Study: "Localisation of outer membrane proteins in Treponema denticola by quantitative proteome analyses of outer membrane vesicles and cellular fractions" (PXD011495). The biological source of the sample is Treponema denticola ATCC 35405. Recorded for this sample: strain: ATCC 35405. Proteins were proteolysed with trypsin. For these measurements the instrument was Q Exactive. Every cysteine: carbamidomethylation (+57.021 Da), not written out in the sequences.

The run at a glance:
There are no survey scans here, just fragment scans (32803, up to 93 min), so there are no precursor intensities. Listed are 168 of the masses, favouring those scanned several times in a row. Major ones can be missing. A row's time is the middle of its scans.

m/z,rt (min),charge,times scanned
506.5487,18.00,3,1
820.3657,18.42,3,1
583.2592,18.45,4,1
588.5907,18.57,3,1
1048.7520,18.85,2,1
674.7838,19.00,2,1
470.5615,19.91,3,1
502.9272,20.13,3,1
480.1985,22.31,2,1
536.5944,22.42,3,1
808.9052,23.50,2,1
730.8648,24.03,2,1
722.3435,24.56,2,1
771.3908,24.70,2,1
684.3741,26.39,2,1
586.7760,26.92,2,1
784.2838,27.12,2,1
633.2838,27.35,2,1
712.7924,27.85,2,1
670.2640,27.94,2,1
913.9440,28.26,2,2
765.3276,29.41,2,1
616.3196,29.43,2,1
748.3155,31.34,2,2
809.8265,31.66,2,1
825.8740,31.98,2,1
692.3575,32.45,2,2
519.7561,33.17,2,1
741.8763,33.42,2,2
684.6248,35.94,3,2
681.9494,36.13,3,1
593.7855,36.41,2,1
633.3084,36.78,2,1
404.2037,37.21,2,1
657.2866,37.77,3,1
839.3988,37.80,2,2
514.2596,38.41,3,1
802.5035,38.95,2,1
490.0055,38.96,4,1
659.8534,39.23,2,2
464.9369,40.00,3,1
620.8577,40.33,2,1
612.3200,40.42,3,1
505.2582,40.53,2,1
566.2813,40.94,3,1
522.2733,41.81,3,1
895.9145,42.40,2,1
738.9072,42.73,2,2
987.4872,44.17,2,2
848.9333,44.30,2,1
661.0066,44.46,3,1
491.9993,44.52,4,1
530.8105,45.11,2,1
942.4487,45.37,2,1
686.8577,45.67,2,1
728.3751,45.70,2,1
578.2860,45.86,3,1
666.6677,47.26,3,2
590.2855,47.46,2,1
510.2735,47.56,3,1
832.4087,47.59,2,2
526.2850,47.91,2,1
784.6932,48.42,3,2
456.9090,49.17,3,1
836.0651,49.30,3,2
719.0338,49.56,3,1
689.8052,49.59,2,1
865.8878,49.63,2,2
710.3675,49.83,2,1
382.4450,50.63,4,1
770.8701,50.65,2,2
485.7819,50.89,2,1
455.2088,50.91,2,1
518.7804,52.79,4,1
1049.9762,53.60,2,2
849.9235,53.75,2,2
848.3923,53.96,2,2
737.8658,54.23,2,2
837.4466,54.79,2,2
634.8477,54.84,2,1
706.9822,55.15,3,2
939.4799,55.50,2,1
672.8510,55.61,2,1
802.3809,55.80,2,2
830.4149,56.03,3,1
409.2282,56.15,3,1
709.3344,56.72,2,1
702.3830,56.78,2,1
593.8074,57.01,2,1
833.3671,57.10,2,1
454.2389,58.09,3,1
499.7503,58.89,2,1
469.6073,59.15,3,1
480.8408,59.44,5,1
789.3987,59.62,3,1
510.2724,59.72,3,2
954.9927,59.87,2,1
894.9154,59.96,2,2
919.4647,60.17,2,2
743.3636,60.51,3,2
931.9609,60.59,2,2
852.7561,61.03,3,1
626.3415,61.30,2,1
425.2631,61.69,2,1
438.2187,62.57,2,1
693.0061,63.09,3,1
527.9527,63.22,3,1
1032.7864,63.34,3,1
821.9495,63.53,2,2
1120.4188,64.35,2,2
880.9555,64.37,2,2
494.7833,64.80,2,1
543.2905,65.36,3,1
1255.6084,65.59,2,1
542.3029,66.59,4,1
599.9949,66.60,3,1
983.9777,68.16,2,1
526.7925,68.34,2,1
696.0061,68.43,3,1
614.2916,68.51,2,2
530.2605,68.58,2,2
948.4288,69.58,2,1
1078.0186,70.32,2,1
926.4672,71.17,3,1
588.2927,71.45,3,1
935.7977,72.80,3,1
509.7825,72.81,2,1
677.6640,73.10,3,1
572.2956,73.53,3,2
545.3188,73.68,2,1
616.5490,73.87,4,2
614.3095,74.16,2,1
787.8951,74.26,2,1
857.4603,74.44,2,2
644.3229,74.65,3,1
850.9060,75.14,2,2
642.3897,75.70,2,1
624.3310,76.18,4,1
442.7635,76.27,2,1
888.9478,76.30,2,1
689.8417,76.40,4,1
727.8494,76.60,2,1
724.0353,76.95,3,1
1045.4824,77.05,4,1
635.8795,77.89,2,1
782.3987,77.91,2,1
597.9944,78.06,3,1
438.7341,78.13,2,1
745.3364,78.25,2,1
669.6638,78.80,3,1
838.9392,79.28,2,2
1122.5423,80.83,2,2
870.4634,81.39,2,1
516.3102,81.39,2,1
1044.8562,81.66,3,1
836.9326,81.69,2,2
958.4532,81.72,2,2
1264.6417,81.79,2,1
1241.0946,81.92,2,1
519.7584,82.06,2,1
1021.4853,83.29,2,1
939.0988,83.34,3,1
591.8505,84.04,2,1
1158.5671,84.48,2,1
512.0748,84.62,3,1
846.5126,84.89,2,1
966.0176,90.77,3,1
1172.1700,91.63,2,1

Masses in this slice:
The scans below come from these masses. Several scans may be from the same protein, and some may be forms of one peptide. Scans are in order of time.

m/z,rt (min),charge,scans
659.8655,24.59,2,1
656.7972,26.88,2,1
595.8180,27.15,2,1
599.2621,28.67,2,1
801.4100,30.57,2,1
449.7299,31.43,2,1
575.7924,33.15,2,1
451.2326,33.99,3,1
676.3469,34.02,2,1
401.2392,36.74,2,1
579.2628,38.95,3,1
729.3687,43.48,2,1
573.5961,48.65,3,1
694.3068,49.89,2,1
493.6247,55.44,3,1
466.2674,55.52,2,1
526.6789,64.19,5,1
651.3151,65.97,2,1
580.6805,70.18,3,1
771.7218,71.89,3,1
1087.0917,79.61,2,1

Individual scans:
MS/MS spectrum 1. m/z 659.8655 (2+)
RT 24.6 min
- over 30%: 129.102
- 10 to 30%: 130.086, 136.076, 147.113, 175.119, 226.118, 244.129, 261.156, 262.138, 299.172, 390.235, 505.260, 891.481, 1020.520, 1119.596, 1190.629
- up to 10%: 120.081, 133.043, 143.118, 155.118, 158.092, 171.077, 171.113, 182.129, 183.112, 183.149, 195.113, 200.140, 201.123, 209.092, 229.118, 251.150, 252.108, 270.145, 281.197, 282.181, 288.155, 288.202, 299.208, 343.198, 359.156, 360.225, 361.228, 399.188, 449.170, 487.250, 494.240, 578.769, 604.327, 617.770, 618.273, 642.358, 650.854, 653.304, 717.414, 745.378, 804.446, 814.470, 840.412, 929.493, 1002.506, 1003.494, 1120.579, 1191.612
What each peak is:
y1-H2O	129.102
y1-NH3	130.086
int AV-CO	143.118
y1	147.113
int AV	171.113
b2-H2O	182.129
b2-NH3	183.112
b2	200.140
int SL	201.123
int VE	229.118
y2-H2O	244.129
y2	262.138
int SSL-H2O	270.145
b3-H2O	281.197
b3-NH3	282.181
int SSL	288.155
b3	299.208
int VDK	343.198
int DKD	359.156
y3	390.235
y4-H2O	487.250
y4	505.260
y5	604.327
precursor-H2O++	650.854
y6	717.414
y7	804.446
b8	814.470
y8	891.481
b9	929.493
y9-H2O	1002.506
y9-NH3	1003.494
y9	1020.520
y10	1119.596
y11	1190.629
Best candidate: KAVESSLVDKDK (confidence 99%)

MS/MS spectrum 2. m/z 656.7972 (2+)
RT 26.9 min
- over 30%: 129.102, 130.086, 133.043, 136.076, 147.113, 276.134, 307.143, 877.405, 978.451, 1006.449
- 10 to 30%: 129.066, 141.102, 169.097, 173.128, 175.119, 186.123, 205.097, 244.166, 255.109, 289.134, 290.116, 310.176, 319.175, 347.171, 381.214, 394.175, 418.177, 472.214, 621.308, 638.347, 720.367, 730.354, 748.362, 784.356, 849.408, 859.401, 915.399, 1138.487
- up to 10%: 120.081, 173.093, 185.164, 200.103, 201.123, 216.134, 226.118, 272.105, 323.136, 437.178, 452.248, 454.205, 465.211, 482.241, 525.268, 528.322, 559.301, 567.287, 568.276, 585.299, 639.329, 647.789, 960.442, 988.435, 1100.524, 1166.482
What each peak is:
y1-H2O	129.102
y1-NH3	130.086
imm C(cam)	133.043
imm Y	136.076
y1	147.113
a2	173.093
y2-H2O	289.134
y2-NH3	290.116
y2	307.143
y3-H2O	418.177
b4-H2O	454.205
b4	472.214
b5-H2O	567.287
b5-NH3	568.276
b5	585.299
precursor-H2O++	647.789
a6	720.367
b6-H2O	730.354
b6	748.362
a7	849.408
b7-H2O	859.401
b7	877.405
a8	978.451
b8-H2O	988.435
b8	1006.449
a9	1138.487
b9	1166.482
Best candidate: EADRLYEECK (confidence 99%)

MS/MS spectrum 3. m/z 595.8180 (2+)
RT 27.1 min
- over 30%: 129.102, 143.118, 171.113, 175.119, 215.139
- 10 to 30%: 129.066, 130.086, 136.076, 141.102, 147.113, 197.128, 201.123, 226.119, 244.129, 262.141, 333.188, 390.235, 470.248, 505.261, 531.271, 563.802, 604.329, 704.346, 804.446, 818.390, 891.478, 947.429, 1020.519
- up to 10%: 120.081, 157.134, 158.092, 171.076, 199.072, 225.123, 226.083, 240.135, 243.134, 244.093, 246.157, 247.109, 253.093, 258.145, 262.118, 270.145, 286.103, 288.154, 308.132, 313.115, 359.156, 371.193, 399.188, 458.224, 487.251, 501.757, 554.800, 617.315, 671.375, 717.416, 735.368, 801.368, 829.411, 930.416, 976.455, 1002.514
Against scan 1, the neutral mass is about 128.10 Da lighter. Recurring here: that scan's y2, y3, y4, y5, y6, y7, y8 and y9. Shifted by that mass: scan 1's b3 to 171.113 (b2 here).
What each peak is:
y1-H2O	129.102
y1-NH3	130.086
a2	143.118
y1	147.113
b2	171.113
y2-H2O	244.129
y2	262.141
int SSL-H2O	270.145
int SSL	288.154
int DKD	359.156
y3	390.235
int VDKD	458.224
y4-H2O	487.251
y9-H2O++	501.757
y4	505.261
y5	604.329
y6	717.416
y7	804.446
y8	891.478
y9-H2O	1002.514
y9	1020.519
Best candidate: AVESSLVDKDK (confidence 99%)

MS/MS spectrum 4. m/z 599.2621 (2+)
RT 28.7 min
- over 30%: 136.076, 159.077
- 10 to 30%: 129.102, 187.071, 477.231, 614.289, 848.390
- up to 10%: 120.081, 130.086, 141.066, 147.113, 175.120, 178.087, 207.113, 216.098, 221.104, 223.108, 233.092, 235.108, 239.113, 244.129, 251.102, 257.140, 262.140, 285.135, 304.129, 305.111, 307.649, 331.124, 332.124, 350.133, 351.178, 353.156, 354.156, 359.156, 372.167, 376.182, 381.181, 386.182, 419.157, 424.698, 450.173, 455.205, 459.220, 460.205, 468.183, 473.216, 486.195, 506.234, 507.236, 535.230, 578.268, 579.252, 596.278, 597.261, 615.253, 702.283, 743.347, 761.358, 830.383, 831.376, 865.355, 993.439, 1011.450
What each peak is:
imm F	120.081
y1-H2O	129.102
y1-NH3	130.086
imm Y	136.076
y1	147.113
a2	159.077
b2	187.071
int AY-CO	207.113
int TN	216.098
int HT-H2O	221.104
int YS-CO	223.108
int YS-H2O	233.092
int AY	235.108
int HT	239.113
y2-H2O	244.129
int YS	251.102
int FH-CO	257.140
y2	262.140
int FH	285.135
y5++	307.649
int TND	331.124
b3-H2O	332.124
b3	350.133
int HTN	353.156
int SFH-H2O	354.156
y3-NH3	359.156
int SFH	372.167
y3	376.182
y6++	381.181
int FHT	386.182
b4-H2O	419.157
y7++	424.698
y4-H2O	459.220
y4-NH3	460.205
int HTND	468.183
int SFHT	473.216
y4	477.231
y8++	506.234
int YSFH	535.230
y5-H2O	596.278
y5-NH3	597.261
y5	614.289
y6-H2O	743.347
y6	761.358
y7-H2O	830.383
y7	848.390
y8-H2O	993.439
y8	1011.450
Best candidate: DAYSFHTNDK (confidence 99%)

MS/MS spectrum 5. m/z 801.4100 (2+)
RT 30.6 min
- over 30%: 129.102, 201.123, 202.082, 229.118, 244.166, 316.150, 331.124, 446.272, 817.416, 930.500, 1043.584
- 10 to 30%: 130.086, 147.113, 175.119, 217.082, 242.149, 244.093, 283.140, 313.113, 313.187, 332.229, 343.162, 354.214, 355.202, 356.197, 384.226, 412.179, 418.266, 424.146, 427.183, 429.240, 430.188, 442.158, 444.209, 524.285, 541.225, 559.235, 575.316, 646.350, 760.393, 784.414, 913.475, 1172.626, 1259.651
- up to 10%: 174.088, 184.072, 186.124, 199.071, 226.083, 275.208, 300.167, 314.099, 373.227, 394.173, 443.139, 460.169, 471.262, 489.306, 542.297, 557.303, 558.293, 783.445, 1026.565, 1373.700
What each peak is:
y1-H2O	129.102
y1-NH3	130.086
y1	147.113
int NS-CO	174.088
int NS-H2O	184.072
int GK	186.124
int SE-H2O	199.071
a2	201.123
int NS	202.082
int SE	217.082
int EN-H2O	226.083
b2	229.118
int EN	244.093
y2	275.208
int NGK	300.167
int ENS-H2O	313.113
int ENS	331.124
y3	332.229
b3	343.162
b4-H2O	412.179
int NSEI	444.209
y4	446.272
int ENSE	460.169
b5-H2O	541.225
y5-H2O	557.303
y5-NH3	558.293
b5	559.235
y5	575.316
y6	646.350
y7	760.393
y8	817.416
y9-NH3	913.475
y9	930.500
y10-NH3	1026.565
y10	1043.584
y11	1172.626
y12	1259.651
y13	1373.700
Best candidate: VENSEILGNAENGKK (confidence 99%)

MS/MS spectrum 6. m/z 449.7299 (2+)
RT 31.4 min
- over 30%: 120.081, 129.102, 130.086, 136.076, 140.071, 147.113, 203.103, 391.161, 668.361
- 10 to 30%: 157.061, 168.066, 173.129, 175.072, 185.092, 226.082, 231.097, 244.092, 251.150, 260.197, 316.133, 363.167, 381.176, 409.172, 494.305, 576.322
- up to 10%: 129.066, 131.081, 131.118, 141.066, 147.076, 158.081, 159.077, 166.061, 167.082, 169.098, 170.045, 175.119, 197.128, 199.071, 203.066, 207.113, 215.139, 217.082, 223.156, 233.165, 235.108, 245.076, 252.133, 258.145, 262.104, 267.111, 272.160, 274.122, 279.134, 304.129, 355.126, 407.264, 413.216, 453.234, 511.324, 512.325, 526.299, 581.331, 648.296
What each peak is:
imm F	120.081
y1-H2O	129.102
y1-NH3	130.086
y1	147.113
a2	203.103
b2	231.097
int SSS-H2O	244.092
y2	260.197
int SSS	262.104
y3	407.264
int SSSF	409.172
y5	581.331
y6	668.361
Best candidate: TESSSFIK (confidence 99%)

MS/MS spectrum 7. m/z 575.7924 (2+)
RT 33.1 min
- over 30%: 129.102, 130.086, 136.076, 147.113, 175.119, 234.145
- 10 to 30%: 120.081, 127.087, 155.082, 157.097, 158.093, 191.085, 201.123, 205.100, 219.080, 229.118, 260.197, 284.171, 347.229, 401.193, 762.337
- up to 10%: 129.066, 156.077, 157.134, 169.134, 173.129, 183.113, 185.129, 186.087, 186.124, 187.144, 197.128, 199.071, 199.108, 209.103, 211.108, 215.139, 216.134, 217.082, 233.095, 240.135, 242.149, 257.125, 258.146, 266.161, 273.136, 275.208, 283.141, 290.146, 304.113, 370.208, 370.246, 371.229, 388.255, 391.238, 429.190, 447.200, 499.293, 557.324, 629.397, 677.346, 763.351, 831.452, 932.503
What each peak is:
y1-H2O	129.102
y1-NH3	130.086
y1	147.113
b2-CH4SO	155.082
a2	191.085
b2	219.080
y2	260.197
int TSD	304.113
int IQQ	370.208
y3-H2O	370.246
y3-NH3	371.229
y3	388.255
y4-NH3	499.293
y5	629.397
y7	831.452
y8	932.503
Best candidate: M[Oxidation]ATSDIQQLK (confidence 99%)

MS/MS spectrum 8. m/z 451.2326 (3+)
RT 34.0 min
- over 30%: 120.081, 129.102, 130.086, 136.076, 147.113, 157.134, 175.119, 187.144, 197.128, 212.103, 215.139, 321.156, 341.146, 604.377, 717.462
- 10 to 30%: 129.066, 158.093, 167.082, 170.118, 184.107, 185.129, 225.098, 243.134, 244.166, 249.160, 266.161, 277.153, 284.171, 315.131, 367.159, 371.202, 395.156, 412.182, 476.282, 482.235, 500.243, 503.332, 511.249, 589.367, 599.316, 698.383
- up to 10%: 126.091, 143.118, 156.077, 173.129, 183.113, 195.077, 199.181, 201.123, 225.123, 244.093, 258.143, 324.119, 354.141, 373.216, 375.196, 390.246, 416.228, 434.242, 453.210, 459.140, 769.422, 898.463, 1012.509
What each peak is:
y1-H2O	129.102
y1-NH3	130.086
y1	147.113
a2	215.139
b2-H2O	225.123
b2	243.134
y2-H2O	266.161
y2	284.171
int NEA	315.131
int PNE	341.146
int ESH	354.141
y3	371.202
int PNEA	412.182
int VESH	453.210
y4-H2O	482.235
y4	500.243
int PNEAV	511.249
y5	599.316
y6	698.383
y7	769.422
y8	898.463
y9	1012.509
Best candidate: EIPNEAVVESHK (confidence 99%)

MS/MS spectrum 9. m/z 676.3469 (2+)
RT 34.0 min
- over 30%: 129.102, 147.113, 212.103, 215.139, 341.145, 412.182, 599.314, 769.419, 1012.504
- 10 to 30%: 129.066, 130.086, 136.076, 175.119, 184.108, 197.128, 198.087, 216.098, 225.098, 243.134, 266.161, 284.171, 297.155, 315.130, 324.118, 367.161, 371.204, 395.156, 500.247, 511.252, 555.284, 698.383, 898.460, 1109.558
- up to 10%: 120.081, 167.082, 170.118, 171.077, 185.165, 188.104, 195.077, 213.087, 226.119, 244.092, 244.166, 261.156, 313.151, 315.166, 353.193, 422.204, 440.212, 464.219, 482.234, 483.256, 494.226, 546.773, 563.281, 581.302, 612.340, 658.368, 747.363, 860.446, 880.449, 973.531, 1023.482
Same neutral mass as scan 8, at another charge and at about the same time. Recurring here: that scan's y2, y3, y4, y5, y6, y7, y8 and y9.
What each peak is:
y1-H2O	129.102
y1-NH3	130.086
y1	147.113
int PN-CO	184.108
int PN	212.103
a2	215.139
int NE-CO	216.098
int SH	225.098
b2	243.134
int NE	244.092
y2-H2O	266.161
y2	284.171
int NEA	315.130
int PNE	341.145
y3-H2O	353.193
y3	371.204
int PNEA	412.182
y4-H2O	482.234
y4	500.247
int PNEAV	511.252
y10-NH3++	546.773
y10++	555.284
y5-H2O	581.302
y5	599.314
y6	698.383
y7	769.419
y8-H2O	880.449
y8	898.460
y9	1012.504
y10	1109.558
Best candidate: EIPNEAVVESHK (confidence 99%)

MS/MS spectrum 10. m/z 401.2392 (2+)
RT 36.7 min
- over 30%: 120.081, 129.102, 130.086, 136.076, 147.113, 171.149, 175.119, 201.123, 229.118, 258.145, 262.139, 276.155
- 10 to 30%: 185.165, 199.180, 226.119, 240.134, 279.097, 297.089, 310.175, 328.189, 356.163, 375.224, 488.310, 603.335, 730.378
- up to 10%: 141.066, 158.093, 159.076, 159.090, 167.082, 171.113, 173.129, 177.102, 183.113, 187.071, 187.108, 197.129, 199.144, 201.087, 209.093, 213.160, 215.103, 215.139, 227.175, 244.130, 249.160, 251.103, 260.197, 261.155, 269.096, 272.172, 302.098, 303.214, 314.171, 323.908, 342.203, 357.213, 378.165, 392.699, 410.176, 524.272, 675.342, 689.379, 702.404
What each peak is:
y1-H2O	129.102
y1-NH3	130.086
y1	147.113
a2	171.149
b2	199.144
y2-H2O	258.145
y2	276.155
b3	314.171
int VDL	328.189
int LVE	342.203
y3-H2O	357.213
y3	375.224
y4	488.310
y5	603.335
y6	702.404
Best candidate: VVDLVEK (confidence 99%)

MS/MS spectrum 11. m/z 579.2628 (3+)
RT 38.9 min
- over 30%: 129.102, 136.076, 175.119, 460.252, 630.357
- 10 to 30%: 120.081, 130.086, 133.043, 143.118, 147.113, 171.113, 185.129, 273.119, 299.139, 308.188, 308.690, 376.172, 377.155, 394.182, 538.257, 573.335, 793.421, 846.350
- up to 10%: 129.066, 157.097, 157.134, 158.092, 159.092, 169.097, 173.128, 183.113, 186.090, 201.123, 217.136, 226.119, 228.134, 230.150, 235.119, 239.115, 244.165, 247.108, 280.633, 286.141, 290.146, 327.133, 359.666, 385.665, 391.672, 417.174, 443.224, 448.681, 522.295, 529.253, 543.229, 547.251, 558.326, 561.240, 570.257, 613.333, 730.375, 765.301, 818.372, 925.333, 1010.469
What each peak is:
imm C(cam)	133.043
imm Y	136.076
int GI-CO	143.118
y1-NH3	158.092
int GI	171.113
y1	175.119
int GIG	228.134
int HP	235.119
b2-H2O	239.115
y2-NH3	273.119
b5-H2O++	280.633
int GLD	286.141
y2	290.146
b3-H2O	376.172
b3-NH3	377.155
b3	394.182
y4-NH3	443.224
y4	460.252
b5-NH3	561.240
y10-H2O++	570.257
y5	573.335
y6-NH3	613.333
y6	630.357
b7-NH3	765.301
y7	793.421
b8-NH3	925.333
y9	1010.469
Best candidate: QQHPSM[Oxidation]GCYGIGLDR isolated at M+1 (confidence 99%)

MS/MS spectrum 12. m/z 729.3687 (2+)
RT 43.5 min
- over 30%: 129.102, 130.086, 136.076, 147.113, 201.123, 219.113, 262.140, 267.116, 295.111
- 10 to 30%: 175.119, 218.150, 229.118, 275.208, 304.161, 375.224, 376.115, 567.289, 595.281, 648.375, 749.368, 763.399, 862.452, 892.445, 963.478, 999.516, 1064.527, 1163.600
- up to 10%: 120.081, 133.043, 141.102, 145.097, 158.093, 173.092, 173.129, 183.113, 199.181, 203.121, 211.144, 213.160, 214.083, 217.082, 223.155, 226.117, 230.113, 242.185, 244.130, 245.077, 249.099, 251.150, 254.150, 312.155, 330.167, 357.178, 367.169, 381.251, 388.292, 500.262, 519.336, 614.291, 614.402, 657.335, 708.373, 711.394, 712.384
What each peak is:
y1-H2O	129.102
y1-NH3	130.086
y1	147.113
a2	201.123
b2	229.118
y2-H2O	244.130
y2	262.140
b3-H2O	312.155
b3	330.167
y3	375.224
y9++	500.262
a5	567.289
b5	595.281
b6	708.373
y7	749.368
y8	862.452
y9	999.516
Best candidate: DLTQHIGTSEIDK isolated at M+1 (confidence 99%)

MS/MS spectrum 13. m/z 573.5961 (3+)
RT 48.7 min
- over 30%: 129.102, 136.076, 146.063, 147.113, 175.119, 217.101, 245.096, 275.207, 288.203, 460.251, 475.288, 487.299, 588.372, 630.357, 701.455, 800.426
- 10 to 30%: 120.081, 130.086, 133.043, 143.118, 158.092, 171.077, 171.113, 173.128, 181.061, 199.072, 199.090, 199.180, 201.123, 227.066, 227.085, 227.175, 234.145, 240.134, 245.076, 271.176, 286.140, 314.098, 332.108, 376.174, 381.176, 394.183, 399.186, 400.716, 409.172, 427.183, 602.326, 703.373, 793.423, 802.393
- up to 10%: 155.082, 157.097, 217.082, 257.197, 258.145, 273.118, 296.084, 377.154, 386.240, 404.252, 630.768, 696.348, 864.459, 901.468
What each peak is:
imm C(cam)	133.043
imm Y	136.076
y1-NH3	158.092
y1	175.119
y2-NH3	273.118
int GLD	286.140
b3-H2O	376.174
b3-NH3	377.154
b3	394.183
y4	460.251
y6	630.357
y7	793.423
Best candidate: QQHPSMGCYGIGLDR (confidence 90%)

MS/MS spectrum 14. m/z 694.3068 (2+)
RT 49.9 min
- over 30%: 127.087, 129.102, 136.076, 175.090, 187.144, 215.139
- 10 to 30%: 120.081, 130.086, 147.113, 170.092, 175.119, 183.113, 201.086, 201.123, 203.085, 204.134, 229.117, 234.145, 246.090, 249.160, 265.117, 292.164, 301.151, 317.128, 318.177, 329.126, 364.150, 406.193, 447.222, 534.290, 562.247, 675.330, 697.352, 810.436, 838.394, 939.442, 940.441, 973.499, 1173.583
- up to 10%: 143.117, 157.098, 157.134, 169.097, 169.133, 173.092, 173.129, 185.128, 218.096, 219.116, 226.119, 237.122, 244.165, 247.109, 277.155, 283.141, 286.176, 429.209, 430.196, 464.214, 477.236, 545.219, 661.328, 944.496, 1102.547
What each peak is:
y1-H2O	129.102
y1-NH3	130.086
imm Y	136.076
y1	147.113
a2	175.090
b2	203.085
y2	204.134
y3-NH3	301.151
b3	317.128
y3	318.177
y4-H2O	429.209
y4-NH3	430.196
y4	447.222
y5-NH3	545.219
y5	562.247
y6	675.330
y7	838.394
y8	939.442
y8 isotope	940.441
Best candidate: AMNMTYLDENGK isolated at M+1 (confidence 99%)

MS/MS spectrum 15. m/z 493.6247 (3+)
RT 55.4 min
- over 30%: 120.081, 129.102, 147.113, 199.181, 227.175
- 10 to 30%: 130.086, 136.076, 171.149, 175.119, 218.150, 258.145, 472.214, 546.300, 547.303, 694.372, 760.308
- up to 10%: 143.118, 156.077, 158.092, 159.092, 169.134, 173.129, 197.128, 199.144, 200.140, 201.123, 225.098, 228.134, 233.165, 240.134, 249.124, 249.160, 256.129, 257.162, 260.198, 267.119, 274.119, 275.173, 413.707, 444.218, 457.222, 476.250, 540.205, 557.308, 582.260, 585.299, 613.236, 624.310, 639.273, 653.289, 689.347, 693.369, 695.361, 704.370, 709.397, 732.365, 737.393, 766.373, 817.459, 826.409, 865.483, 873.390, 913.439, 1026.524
What each peak is:
y1-H2O	129.102
y1-NH3	130.086
y1	147.113
a2	199.181
b2	227.175
y2-H2O	257.162
y2-NH3	258.145
y2	275.173
y7++	413.707
y8++	457.222
y6	689.347
y7	826.409
y8	913.439
y9	1026.524
Best candidate: ILIIISHDEAVQK (confidence 99%)

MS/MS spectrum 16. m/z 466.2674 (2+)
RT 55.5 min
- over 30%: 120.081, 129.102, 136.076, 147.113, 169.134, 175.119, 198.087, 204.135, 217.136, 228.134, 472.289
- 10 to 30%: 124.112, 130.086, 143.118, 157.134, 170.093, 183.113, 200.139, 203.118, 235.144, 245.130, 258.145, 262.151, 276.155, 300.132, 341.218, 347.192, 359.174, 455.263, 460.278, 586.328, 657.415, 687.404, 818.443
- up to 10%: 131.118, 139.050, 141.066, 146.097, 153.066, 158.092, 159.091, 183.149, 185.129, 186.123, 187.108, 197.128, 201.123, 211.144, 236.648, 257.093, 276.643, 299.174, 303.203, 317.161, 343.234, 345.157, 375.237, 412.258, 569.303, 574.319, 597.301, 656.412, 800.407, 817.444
What each peak is:
y1-H2O	129.102
y1-NH3	130.086
y1	147.113
a2	217.136
b2	245.130
y2-H2O	258.145
y2	276.155
y3	347.192
y4	460.278
y5	574.319
y6	687.404
y7	818.443
Best candidate: LMLNIAEK (confidence 99%)

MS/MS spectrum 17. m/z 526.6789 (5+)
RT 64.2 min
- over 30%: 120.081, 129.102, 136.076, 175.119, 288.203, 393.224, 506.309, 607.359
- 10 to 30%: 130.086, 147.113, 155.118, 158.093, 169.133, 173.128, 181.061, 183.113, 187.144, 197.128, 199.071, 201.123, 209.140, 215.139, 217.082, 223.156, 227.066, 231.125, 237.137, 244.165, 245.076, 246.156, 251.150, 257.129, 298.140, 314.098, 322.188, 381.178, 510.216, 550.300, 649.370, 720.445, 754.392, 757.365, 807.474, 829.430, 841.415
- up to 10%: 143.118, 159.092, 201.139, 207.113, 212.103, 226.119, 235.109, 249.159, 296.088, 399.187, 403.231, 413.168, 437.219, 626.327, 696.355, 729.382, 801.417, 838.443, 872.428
What each peak is:
imm F	120.081
y1-NH3	158.093
y1	175.119
b2-H2O	226.119
y2	288.203
y3	403.231
y4	550.300
b5	607.359
y5	649.370
y14++	829.430
b14++	838.443
Best candidate: DKHLLHVEPSRDFTPAHVFDLR (confidence 90%)

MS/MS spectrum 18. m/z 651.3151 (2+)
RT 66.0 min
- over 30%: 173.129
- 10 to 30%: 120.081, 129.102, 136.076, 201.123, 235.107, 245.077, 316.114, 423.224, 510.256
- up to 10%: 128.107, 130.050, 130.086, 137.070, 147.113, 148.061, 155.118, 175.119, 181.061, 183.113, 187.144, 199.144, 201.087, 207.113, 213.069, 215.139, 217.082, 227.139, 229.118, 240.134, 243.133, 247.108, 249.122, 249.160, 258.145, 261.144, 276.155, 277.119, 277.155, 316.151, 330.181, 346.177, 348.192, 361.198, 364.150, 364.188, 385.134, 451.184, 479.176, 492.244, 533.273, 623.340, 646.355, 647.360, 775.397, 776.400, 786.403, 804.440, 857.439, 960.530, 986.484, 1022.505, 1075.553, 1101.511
What each peak is:
imm F	120.081
y1-H2O	129.102
y1-NH3	130.086
imm Y	136.076
y1	147.113
a2	173.129
b2-H2O	183.113
int EA	201.087
b2	201.123
int AY-CO	207.113
int DE-CO	217.082
int LD	229.118
int AY	235.107
int DE	245.077
int FE-CO	249.122
int YL-CO	249.160
y2-H2O	258.145
y2	276.155
int FE	277.119
int YL	277.155
int DEA	316.114
b3	316.151
int YLS-H2O	346.177
int AYL	348.192
int EAY	364.150
int YLS	364.188
y3	423.224
int DEAY	479.176
y4-H2O	492.244
y4	510.256
y5	623.340
y6	786.403
y7	857.439
y8	986.484
y9	1101.511
Best candidate: SLDEAYLSFEK (confidence 99%)

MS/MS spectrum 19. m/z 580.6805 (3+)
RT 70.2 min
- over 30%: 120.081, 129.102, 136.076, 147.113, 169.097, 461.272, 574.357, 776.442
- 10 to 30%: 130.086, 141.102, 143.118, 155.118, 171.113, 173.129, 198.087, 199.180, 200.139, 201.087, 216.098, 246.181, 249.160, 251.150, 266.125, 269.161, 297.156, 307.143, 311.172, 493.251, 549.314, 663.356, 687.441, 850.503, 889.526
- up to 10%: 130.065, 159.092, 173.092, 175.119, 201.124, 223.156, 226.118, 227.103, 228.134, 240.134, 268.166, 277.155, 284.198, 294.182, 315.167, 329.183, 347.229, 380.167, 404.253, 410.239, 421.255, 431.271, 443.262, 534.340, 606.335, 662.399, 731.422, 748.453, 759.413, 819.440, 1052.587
What each peak is:
y1-H2O	129.102
y1-NH3	130.086
imm Y	136.076
a2	143.118
y1	147.113
b2	171.113
int TV-CO	173.129
int GGT-H2O	198.087
int NI-CO	200.139
int TV	201.124
int GGT	216.098
int IH-CO	223.156
int NI	228.134
y2	246.181
int IY-CO	249.160
int IH	251.150
int HQ	266.125
int IY	277.155
b3	284.198
int GGTV	315.167
int IGGT	329.183
y3	347.229
int HQN	380.167
y4	404.253
int GIIH	421.255
y5-H2O	443.262
y5	461.272
int IHQN	493.251
b5	534.340
y6	574.357
b6	662.399
y7	687.441
b7-NH3	759.413
b7	776.442
y8	850.503
b8	889.526
b9	1052.587
Best candidate: IGIIHQNIYLIGGTVK isolated at M+1 (confidence 99%)

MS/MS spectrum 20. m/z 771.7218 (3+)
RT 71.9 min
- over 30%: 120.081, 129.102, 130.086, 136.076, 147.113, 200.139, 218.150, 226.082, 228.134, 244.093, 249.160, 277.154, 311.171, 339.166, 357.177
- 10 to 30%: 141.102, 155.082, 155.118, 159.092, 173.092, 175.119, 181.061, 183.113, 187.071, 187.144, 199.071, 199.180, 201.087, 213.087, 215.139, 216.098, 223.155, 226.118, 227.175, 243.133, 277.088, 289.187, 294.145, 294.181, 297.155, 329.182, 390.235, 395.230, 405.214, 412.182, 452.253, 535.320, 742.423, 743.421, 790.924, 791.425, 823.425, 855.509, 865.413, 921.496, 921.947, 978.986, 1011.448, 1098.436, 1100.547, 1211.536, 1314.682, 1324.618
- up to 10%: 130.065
What each peak is:
imm F	120.081
y1-H2O	129.102
y1-NH3	130.086
imm Y	136.076
y1	147.113
y2-H2O	200.139
a2	216.098
y2	218.150
b2-H2O	226.082
b2	244.093
y3	289.187
a3	329.182
b3-H2O	339.166
b3	357.177
y4	390.235
b4-H2O	452.253
y15++	865.413
y16++	921.947
Best candidate: ENILLFNDRYSDAELETAAK isolated at M+1 (confidence 90%)

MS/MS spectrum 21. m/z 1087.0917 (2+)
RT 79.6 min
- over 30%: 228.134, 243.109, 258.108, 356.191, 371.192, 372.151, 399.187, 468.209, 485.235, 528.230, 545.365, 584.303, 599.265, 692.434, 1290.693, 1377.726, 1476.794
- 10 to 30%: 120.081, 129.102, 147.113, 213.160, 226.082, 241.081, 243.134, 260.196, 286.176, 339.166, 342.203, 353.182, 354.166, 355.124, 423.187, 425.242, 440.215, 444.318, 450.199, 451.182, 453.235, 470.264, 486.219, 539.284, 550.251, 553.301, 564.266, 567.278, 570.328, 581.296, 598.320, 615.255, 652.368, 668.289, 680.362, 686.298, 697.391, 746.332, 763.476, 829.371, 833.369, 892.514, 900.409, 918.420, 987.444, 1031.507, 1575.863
What each peak is:
imm F	120.081
y1-H2O	129.102
y1	147.113
int LV	213.160
b2	228.134
int NQ	243.109
int EL	243.134
int QE	258.108
y2	260.196
int VVS	286.176
b3-NH3	339.166
int ELV	342.203
int QEL-H2O	353.182
b3	356.191
int QEL	371.192
int NQE	372.151
int PTAE	399.187
y4	444.318
b4-NH3	468.209
int QELV	470.264
b4	485.235
int PTAEE	528.230
y5	545.365
a5	570.328
b5-NH3	581.296
b5	598.320
int PTAEEA	599.265
b6-NH3	680.362
y6	692.434
b6	697.391
y7	763.476
y8	892.514
y12	1290.693
y13	1377.726
y14	1476.794
y15	1575.863
Best candidate: LNQELVVSPTAEEAFTALLK (confidence 99%)

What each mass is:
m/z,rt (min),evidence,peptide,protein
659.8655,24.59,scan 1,KAVESSLVDKDK,proS
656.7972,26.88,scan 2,EADRLYEECK,proS
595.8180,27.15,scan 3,AVESSLVDKDK,proS
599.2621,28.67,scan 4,DAYSFHTNDK,proS
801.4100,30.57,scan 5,VENSEILGNAENGKK,proS
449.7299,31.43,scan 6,TESSSFIK,proS
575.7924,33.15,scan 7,M[Oxidation]ATSDIQQLK,"ABC transporter, ATP-binding/permease protein (Q73N45)"
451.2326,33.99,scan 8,EIPNEAVVESHK,proS
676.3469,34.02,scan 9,EIPNEAVVESHK,proS
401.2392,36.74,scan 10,VVDLVEK,proS
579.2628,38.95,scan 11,QQHPSM[Oxidation]GCYGIGLDR isolated at M+1,proS
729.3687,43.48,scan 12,DLTQHIGTSEIDK isolated at M+1,"ABC transporter, ATP-binding/permease protein (Q73N45)"
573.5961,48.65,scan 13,QQHPSMGCYGIGLDR,proS
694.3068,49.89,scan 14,AMNMTYLDENGK isolated at M+1,proS
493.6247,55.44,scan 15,ILIIISHDEAVQK,"ABC transporter, ATP-binding/permease protein (Q73N45)"
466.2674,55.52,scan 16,LMLNIAEK,"ABC transporter, ATP-binding/permease protein (Q73N45)"
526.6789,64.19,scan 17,DKHLLHVEPSRDFTPAHVFDLR,proS
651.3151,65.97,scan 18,SLDEAYLSFEK,proS
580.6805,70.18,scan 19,IGIIHQNIYLIGGTVK isolated at M+1,"ABC transporter, ATP-binding/permease protein (Q73N45)"
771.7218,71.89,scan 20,ENILLFNDRYSDAELETAAK isolated at M+1,"ABC transporter, ATP-binding/permease protein (Q73N45)"
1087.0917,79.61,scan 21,LNQELVVSPTAEEAFTALLK,proS

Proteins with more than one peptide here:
- Scans 1, 2, 3, 4, 5, 6, 8, 9, 10, 11, 13, 14, 17, 18 and 21: 13 peptides of Proline--tRNA ligase (proS, Q73KJ8). These scans cover residues 13-24, 100-119, 159-179, 277-284, 290-304, 388-409, 445-471, 511-520 and 567-585 of its 595 residues.
- Scans 7, 12, 15, 16, 19 and 20: 6 peptides of ABC transporter, ATP-binding/permease protein (TDE_1311, Q73N45). These scans cover residues 113-122, 400-435, 441-453, 467-474 and 506-518 of its 534 residues.